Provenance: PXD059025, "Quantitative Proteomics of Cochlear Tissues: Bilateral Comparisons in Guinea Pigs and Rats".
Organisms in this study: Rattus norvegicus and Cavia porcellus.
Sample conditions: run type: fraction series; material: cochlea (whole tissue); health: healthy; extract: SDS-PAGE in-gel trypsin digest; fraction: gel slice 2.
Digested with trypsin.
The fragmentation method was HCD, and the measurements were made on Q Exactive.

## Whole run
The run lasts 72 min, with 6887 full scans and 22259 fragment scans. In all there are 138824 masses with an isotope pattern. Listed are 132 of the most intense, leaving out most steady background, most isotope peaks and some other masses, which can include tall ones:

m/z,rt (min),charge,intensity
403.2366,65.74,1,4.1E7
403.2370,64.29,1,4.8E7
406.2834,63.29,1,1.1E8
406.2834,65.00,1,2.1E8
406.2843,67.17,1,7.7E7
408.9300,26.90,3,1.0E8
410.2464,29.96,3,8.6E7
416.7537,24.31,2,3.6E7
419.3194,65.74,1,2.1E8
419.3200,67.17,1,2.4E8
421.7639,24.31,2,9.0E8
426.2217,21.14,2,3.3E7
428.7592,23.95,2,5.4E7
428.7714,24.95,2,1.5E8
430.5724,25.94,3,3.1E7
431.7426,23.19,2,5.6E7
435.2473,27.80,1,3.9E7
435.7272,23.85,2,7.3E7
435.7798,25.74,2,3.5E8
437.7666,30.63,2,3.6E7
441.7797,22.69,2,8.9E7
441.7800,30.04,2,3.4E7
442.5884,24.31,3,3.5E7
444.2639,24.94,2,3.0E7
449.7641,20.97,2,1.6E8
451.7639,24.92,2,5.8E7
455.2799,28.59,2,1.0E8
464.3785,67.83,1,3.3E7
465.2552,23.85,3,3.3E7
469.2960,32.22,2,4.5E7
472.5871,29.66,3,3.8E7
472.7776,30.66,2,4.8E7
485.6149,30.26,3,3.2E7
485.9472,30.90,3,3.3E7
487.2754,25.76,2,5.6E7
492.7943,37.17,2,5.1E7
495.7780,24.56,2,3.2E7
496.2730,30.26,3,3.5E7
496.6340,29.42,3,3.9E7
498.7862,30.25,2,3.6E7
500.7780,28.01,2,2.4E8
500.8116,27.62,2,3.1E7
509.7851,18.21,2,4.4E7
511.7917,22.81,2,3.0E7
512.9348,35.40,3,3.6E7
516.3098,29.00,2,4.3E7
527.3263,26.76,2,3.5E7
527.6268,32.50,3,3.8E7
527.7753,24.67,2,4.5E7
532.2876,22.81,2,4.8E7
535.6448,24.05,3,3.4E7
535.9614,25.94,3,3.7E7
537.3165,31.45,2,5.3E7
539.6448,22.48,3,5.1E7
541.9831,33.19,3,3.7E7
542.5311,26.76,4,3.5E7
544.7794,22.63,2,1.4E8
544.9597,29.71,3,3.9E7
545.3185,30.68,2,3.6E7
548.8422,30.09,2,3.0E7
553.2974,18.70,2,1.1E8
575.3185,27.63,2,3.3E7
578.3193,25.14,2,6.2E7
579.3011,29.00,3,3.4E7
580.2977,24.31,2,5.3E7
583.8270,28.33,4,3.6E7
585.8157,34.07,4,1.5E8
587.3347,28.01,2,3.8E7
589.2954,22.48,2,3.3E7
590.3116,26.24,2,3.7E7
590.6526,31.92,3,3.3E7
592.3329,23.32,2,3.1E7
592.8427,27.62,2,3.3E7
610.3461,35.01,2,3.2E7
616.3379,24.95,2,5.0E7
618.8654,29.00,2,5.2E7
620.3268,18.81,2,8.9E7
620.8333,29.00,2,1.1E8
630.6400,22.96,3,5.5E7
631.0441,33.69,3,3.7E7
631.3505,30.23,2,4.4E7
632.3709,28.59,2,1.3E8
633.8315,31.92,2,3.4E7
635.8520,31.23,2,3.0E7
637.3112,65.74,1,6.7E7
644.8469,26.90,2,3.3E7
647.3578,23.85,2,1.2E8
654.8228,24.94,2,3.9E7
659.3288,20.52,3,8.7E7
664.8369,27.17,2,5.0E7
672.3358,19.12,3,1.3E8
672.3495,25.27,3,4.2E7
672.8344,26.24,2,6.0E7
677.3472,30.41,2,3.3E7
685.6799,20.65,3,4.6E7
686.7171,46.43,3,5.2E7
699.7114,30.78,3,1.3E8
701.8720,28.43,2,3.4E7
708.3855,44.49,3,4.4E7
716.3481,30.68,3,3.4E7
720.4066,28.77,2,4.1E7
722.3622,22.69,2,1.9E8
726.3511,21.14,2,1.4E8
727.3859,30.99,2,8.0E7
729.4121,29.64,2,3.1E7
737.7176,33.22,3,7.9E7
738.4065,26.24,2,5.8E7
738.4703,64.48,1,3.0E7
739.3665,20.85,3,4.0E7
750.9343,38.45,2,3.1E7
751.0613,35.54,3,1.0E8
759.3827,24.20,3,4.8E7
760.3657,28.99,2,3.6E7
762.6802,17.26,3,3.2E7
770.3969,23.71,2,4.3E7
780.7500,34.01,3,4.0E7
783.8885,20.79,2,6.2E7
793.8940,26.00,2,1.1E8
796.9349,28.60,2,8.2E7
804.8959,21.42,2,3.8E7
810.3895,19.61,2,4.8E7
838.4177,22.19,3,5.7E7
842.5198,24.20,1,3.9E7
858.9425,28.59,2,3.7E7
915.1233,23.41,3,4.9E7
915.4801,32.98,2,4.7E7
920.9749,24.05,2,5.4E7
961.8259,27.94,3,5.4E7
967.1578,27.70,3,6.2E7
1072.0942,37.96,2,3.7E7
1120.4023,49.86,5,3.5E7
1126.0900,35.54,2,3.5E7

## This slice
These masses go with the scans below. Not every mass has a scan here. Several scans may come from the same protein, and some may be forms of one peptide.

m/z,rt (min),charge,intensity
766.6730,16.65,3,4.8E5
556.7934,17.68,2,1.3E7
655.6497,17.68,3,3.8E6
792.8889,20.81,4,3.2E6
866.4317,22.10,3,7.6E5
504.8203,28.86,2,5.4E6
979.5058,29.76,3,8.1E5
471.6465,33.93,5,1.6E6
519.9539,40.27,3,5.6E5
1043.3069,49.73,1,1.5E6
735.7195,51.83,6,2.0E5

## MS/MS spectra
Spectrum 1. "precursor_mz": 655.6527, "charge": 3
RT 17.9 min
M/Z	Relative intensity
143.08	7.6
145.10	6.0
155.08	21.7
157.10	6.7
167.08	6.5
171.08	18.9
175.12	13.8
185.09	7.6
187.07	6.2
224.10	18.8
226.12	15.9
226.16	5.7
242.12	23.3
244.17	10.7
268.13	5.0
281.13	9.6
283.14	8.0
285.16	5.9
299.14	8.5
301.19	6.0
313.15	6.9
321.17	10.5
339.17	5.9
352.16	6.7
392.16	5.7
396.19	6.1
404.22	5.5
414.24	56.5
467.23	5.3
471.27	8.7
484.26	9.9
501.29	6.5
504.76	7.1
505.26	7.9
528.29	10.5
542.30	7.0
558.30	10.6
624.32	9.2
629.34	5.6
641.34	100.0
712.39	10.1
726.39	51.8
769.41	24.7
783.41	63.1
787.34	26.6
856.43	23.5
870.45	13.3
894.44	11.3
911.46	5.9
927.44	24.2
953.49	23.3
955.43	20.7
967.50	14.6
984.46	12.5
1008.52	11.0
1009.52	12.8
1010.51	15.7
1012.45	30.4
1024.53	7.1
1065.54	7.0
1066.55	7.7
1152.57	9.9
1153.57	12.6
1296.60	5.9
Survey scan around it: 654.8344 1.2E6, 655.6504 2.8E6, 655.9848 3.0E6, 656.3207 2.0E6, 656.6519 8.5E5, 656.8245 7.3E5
Rank 1: NGDRGETGPAGPSGAP(ox)GPAGAR, 40%; alternatively another sequence or form, 60%
Source protein: Collagen alpha-1(III) chain (Col3a1, P13941), if the peptide is right
Peak assignments: {"y1": 175.12, "GPS-H2O internal": 224.10, "GPA internal": 226.12, "GPS internal": 242.12, "P(ox)GP internal": 268.13, "GPAG internal": 283.14, "GPSG internal": 299.14, "AGPS internal": 313.15, "y7²⁺": 321.17, "AP(ox)GP internal": 339.17, "PAGPSG internal": 467.23, "y5": 471.27, "y6": 528.29, "y7-NH3": 624.32, "y7": 641.34, "y9": 769.41, "b8": 787.34, "y10": 856.43, "a10": 927.44, "y11": 953.49, "b10": 955.43, "a11": 984.46, "y12": 1010.51, "b11": 1012.45}

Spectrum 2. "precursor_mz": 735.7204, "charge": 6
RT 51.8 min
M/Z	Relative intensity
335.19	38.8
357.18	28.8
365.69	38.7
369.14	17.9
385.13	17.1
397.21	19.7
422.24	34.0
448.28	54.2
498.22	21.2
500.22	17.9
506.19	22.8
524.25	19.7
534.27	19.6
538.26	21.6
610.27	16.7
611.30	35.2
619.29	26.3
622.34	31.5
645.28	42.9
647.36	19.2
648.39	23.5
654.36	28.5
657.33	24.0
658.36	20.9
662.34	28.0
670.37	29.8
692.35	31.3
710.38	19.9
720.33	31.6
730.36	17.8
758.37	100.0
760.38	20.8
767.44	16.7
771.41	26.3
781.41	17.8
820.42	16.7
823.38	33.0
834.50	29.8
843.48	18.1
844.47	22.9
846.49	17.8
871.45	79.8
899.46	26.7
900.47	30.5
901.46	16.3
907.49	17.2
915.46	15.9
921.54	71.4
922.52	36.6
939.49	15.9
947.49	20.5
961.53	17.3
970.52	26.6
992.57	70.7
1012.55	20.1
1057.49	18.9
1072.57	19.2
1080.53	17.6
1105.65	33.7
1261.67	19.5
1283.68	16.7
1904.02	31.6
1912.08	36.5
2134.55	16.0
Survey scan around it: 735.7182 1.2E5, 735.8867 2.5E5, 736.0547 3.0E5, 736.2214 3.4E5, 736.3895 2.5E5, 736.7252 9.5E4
Rank 1: FLSHC(cam)LLVTLAC(cam)HHPGDFTPAMHASLDKFLASVSTVLTSK, 90%
Source protein: Hemoglobin subunit alpha-1/2 (Hba1, P01946) (or a close relative)
Peak assignments: {"y3": 335.19, "AC(cam)H internal": 369.14, "SHC(cam) internal": 385.13, "y4": 448.28, "AC(cam)HH internal": 506.19, "b5": 645.28, "y6": 648.39, "b6": 758.37, "y8": 834.50, "b7": 871.45, "y26³⁺": 907.49, "y9": 921.54, "b8": 970.52, "y10": 992.57, "y11": 1105.65, "y24²⁺": 1283.68}

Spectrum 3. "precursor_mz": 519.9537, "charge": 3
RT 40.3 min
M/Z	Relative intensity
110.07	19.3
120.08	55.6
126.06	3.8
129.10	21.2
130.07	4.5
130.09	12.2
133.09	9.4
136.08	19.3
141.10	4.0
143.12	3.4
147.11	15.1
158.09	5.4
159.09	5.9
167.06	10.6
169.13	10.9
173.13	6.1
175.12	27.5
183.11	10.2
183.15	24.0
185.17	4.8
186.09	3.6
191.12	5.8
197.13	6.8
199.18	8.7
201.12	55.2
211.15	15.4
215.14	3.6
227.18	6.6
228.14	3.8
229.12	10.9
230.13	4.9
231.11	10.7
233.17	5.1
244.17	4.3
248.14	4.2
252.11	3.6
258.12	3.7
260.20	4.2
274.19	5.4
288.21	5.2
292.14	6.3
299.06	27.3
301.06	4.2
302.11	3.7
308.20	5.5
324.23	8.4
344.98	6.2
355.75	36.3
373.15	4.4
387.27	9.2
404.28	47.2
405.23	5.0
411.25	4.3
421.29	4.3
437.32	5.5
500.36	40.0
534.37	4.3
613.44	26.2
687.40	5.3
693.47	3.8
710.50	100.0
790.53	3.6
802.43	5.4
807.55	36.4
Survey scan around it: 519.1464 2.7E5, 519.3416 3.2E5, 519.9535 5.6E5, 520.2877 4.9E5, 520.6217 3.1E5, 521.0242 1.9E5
Rank 1: unassigned

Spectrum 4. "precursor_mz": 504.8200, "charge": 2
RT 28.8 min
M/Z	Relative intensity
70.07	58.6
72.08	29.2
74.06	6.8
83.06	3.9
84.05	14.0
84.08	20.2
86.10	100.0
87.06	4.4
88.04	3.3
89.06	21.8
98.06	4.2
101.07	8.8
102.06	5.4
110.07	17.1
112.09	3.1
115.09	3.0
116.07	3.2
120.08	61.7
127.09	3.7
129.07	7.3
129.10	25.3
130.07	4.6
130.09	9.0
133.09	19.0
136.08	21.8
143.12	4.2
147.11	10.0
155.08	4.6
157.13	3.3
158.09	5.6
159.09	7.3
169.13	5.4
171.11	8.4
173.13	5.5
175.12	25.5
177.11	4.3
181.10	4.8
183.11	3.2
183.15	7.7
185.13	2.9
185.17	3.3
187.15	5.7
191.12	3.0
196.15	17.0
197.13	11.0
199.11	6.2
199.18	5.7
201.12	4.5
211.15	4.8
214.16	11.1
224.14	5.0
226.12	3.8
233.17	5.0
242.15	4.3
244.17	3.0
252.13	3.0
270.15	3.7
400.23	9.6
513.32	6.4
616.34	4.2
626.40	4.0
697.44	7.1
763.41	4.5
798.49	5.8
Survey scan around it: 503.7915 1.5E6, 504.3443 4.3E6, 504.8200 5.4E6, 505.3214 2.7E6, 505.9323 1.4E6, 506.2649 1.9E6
Rank 1: LPTAIIPQR, 99%
Source protein: Leucyl-cystinyl aminopeptidase (Lnpep, P97629)
Peak assignments: {"imm(P)": 70.07, "imm(T)": 74.06, "imm(Q-NH3)": 84.05, "imm(L/I)": 86.10, "imm(Q)": 101.07, "imm(R-NH3)": 112.09, "y1-NH3": 158.09, "y1": 175.12, "a2": 183.15, "b2": 211.15, "PTA-H2O internal": 252.13, "PTA internal": 270.15, "y3": 400.23, "y4": 513.32, "y5": 626.40, "y6": 697.44, "y7": 798.49}

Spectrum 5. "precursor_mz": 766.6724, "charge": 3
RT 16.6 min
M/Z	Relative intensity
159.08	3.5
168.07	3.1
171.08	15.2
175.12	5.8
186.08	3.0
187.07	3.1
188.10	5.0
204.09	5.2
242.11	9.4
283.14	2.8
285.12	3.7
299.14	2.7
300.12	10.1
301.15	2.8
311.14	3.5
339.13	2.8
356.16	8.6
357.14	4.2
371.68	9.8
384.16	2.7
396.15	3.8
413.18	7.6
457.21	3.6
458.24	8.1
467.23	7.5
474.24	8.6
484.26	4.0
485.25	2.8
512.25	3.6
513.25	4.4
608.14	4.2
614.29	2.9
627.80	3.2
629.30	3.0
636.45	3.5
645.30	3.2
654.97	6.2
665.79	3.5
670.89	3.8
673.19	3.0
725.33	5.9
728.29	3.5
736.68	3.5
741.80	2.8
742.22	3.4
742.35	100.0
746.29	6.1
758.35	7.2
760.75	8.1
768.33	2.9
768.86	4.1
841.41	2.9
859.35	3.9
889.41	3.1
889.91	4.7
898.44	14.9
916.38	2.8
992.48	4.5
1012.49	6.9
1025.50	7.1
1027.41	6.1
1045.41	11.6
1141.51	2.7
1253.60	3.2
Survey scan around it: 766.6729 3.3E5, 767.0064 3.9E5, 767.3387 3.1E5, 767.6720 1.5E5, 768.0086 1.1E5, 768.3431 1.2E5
Rank 1: GEDGKDGSP(ox)GEP(ox)GANGVPGNP(ox)GER, 55%; alternatively GEDGKDGSP(ox)GEP(ox)GANGVP(ox)GNPGER, 15%; alternatively another sequence or form, 30%
Source protein: Collagen alpha-1(III) chain (Col3a1, P13941), if the peptide is right
Peak assignments (first sequence): {"a2": 159.08, "P(ox)G internal": 171.08, "y1": 175.12, "b2": 187.07, "P(ox)GA internal": 242.11, "GNP(ox) internal": 285.12, "P(ox)GE internal": 300.12, "DGK internal": 301.15, "P(ox)GAN internal": 356.16, "GEP(ox)G internal": 357.14, "y7²⁺": 371.68, "P(ox)GANG internal": 413.18, "y4-NH3": 457.21, "y4": 474.24, "y6": 645.30, "y7-NH3": 725.33, "b8-H2O": 728.29, "y7": 742.35, "b8": 746.29, "y16-NH3²⁺": 768.33, "y8": 841.41, "b9": 859.35, "y9": 898.44, "b10": 916.38, "y10": 1012.49, "b11-H2O": 1027.41, "b11": 1045.41, "y13": 1253.60}

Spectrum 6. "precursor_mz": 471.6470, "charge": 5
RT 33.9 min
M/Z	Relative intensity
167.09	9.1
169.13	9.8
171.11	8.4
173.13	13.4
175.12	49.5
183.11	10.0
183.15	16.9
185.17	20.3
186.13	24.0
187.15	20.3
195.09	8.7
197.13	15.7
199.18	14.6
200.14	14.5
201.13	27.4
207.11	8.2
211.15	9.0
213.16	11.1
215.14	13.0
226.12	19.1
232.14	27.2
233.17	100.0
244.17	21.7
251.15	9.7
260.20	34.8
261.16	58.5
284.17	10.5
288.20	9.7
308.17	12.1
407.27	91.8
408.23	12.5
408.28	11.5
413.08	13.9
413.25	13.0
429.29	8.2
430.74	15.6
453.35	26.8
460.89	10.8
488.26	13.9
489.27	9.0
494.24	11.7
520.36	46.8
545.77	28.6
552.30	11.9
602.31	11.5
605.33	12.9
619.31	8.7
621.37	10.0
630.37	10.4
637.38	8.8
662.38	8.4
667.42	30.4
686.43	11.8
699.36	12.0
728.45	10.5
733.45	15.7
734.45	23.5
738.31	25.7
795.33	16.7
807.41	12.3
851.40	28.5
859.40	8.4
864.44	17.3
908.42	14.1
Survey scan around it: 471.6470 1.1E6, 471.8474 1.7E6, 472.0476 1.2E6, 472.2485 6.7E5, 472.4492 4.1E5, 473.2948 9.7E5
Rank 1: AADHVEDLPGALSTLSDLH(cam)AHK, 30%; alternatively AADHVEDLPGALSTLSDLHAH(cam)K, 5%; alternatively another sequence or form, 65%
Source protein: Hemoglobin subunit alpha-1/2 (Hba1, P01946) (or a close relative), if the peptide is right
Peak assignments (first sequence): {"y2": 284.17, "y8²⁺": 489.27, "b5": 494.24, "y5": 662.38, "b7": 738.31, "b8": 851.40, "y7": 864.44}

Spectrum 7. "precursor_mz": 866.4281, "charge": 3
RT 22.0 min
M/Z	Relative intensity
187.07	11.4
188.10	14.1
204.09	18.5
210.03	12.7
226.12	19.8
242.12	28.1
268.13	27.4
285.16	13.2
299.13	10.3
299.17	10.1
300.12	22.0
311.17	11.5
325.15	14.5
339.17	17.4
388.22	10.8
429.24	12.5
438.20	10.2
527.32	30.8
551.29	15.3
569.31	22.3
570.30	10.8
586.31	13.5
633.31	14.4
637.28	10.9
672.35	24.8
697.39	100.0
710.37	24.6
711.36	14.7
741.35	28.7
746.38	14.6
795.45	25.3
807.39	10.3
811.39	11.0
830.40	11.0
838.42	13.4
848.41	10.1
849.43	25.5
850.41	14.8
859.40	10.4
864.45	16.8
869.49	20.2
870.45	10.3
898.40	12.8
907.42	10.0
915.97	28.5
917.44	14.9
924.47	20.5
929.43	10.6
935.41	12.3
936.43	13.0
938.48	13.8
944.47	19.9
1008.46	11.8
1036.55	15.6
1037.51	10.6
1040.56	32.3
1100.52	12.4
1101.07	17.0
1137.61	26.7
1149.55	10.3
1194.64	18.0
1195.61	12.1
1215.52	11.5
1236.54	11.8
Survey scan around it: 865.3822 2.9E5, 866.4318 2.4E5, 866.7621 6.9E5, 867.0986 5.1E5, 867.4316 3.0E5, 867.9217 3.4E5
Rank 1: GEGGPP(ox)GAAGPP(ox)GGSGPAGPP(ox)GPQGVKGER, 30%; alternatively another sequence or form, 70%
Source protein: Collagen alpha-1(III) chain (Col3a1, P13941), if the peptide is right
Peak assignments: {"b2": 187.07, "y11²⁺": 569.31, "y15²⁺": 710.37, "y20²⁺": 915.97, "y21²⁺": 944.47, "y10": 1040.56, "y25²⁺": 1100.52, "y11": 1137.61, "y12": 1194.64}

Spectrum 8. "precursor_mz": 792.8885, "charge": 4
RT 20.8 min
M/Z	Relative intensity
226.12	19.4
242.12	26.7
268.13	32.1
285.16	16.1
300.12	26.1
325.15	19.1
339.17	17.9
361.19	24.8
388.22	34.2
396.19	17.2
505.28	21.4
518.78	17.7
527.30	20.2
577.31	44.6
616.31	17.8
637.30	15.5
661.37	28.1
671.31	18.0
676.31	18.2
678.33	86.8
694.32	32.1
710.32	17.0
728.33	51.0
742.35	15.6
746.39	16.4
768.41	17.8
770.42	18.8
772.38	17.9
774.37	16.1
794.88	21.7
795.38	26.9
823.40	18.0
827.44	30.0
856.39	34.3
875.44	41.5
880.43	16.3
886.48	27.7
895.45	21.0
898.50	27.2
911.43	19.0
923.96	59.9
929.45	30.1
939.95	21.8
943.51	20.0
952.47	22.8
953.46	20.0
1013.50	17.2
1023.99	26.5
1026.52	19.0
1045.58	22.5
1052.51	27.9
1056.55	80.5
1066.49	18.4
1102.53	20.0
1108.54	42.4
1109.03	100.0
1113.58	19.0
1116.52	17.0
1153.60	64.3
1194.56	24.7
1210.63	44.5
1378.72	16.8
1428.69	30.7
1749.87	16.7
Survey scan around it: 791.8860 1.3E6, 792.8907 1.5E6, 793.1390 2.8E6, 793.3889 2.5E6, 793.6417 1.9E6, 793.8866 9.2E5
Rank 1: not identified

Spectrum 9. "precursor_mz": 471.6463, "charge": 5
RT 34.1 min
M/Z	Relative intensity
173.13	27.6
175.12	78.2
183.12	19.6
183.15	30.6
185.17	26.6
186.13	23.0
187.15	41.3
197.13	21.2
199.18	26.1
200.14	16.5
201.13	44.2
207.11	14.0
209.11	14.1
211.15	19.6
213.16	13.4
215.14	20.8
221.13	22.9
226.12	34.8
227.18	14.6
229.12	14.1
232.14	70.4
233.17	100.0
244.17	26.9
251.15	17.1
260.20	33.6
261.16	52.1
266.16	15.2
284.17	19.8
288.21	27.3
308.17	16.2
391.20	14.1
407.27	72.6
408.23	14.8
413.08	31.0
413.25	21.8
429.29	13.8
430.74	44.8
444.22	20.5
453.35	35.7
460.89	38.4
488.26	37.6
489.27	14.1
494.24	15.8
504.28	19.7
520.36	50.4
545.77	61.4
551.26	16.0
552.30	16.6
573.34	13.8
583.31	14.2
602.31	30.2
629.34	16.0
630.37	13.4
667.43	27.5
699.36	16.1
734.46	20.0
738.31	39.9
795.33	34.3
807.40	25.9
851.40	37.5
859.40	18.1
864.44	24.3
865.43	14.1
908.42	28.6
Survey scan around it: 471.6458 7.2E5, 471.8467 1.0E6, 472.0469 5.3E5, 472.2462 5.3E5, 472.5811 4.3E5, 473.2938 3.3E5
Rank 1: AADHVEDLPGALSTLSDLH(cam)AHK, 30%; alternatively AADHVEDLPGALSTLSD(cam)LHAHK, 5%; alternatively another sequence or form, 65%
Source protein: Hemoglobin subunit alpha-1/2 (Hba1, P01946) (or a close relative), if the peptide is right
Peak assignments (first sequence): {"y2-H2O": 266.16, "y2": 284.17, "y8²⁺": 489.27, "b5": 494.24, "y10²⁺": 583.31, "b7": 738.31, "b8": 851.40, "y7": 864.44}

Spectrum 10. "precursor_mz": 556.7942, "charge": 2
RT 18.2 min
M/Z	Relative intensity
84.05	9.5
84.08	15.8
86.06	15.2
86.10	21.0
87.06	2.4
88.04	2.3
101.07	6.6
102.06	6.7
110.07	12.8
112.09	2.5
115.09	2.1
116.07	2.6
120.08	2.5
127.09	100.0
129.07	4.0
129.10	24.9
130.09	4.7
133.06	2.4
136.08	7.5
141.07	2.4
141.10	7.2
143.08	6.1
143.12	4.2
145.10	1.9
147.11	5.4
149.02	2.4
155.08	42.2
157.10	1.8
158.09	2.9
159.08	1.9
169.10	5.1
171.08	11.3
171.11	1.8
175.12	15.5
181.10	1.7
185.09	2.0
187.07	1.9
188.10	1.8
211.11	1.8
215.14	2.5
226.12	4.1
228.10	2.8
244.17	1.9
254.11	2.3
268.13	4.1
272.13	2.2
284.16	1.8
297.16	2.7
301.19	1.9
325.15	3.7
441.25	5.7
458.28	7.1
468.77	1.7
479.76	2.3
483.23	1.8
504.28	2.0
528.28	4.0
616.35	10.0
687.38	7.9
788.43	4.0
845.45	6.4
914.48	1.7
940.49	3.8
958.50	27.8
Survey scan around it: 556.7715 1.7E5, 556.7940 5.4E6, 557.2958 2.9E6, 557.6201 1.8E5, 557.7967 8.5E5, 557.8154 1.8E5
Rank 1: GPP(ox)GTAGTP(ox)GLR, 75%; alternatively another sequence or form, 25%
Source protein: Collagen alpha-1(III) chain (Col3a1, P13941), if the peptide is right
Peak assignments: {"imm(L/I)": 86.10, "AG-CO internal": 101.07, "imm(R-NH3)": 112.09, "a2": 127.09, "AG internal": 129.07, "GT-H2O internal": 141.07, "P(ox)G-CO internal": 143.08, "GL-CO internal": 143.12, "b2": 155.08, "y1-NH3": 158.09, "GT internal": 159.08, "P(ox)G internal": 171.08, "GL internal": 171.11, "y1": 175.12, "PP(ox) internal": 211.11, "P(ox)GT-H2O internal": 254.11, "b3": 268.13, "P(ox)GT internal": 272.13, "P(ox)GL internal": 284.16, "a4": 297.16, "b4": 325.15, "y4-NH3": 441.25, "y4": 458.28, "y10²⁺": 479.76, "y11²⁺": 528.28, "y6": 616.35, "y7": 687.38, "y8": 788.43, "y9": 845.45, "y10-H2O": 940.49, "y10": 958.50}

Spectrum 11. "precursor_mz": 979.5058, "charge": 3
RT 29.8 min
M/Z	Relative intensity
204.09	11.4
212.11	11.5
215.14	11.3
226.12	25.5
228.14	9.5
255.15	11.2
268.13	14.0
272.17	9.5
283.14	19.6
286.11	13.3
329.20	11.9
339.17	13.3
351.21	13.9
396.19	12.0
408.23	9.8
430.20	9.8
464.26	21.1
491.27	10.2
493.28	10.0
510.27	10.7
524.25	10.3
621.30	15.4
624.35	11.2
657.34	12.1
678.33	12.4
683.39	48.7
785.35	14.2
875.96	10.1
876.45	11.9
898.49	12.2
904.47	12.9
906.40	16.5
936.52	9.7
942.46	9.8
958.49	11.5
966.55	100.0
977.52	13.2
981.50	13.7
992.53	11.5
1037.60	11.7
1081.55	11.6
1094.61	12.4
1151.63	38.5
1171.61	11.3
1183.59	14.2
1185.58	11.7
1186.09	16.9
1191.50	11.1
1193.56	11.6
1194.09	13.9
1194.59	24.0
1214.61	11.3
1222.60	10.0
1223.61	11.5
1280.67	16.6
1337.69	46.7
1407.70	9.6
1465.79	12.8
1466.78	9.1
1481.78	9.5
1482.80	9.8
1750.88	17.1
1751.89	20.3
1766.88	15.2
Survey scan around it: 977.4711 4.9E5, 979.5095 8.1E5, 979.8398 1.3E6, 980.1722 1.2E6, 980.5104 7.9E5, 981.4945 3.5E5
Rank 1: GPAGPIGP(ox)P(ox)GPAGQP(ox)GDKGEGGAP(ox)GLP(ox)GIAGPR, 10%; alternatively GPAGPIGPP(ox)GP(ox)AGQP(ox)GDKGEGGAP(ox)GLP(ox)GIAGPR, 10%; alternatively GPAGP(ox)IGPP(ox)GPAGQP(ox)GDKGEGGAP(ox)GLP(ox)GIAGPR, 10%; alternatively another sequence or form, 70%
Source protein: Collagen alpha-1(III) chain (Col3a1, P13941), if the peptide is right
Peak assignments (first sequence): {"b3": 226.12, "y2-NH3": 255.15, "P(ox)GP internal": 268.13, "y2": 272.17, "b4": 283.14, "P(ox)GD internal": 286.11, "y3": 329.20, "P(ox)GPA internal": 339.17, "P(ox)GPAG internal": 396.19, "DKGE internal": 430.20, "b6": 493.28, "P(ox)GPAGQ internal": 524.25, "y7": 683.39, "y10": 966.55, "y12": 1094.61, "y13": 1151.63, "y26-NH3²⁺": 1185.58, "y26²⁺": 1194.09, "y26²⁺ isotope": 1194.59, "y27²⁺": 1222.60, "y14": 1280.67, "y15": 1337.69, "y16": 1465.79, "y19": 1750.88, "y19 isotope": 1751.89}

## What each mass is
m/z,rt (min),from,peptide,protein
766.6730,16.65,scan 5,GEDGKDGSP(ox)GEP(ox)GANGVPGNP(ox)GER (uncertain),"Col3a1, if the peptide is right"
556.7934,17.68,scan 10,GPP(ox)GTAGTP(ox)GLR (uncertain),"Col3a1, if the peptide is right"
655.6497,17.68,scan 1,NGDRGETGPAGPSGAP(ox)GPAGAR (only a guess),"Col3a1, if the peptide is right"
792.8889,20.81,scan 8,unlabelled,-
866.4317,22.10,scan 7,GEGGPP(ox)GAAGPP(ox)GGSGPAGPP(ox)GPQGVKGER (only a guess),"Col3a1, if the peptide is right"
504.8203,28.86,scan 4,LPTAIIPQR,Lnpep
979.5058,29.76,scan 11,GPAGPIGP(ox)P(ox)GPAGQP(ox)GDKGEGGAP(ox)GLP(ox)GIAGPR (only a guess),"Col3a1, if the peptide is right"
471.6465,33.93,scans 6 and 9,AADHVEDLPGALSTLSDLH(cam)AHK (only a guess),"Hba1 (or a close relative), if the peptide is right"
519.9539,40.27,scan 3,unlabelled,-
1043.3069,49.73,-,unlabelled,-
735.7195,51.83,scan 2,FLSHC(cam)LLVTLAC(cam)HHPGDFTPAMHASLDKFLASVSTVLTSK,Hba1 (or a close relative)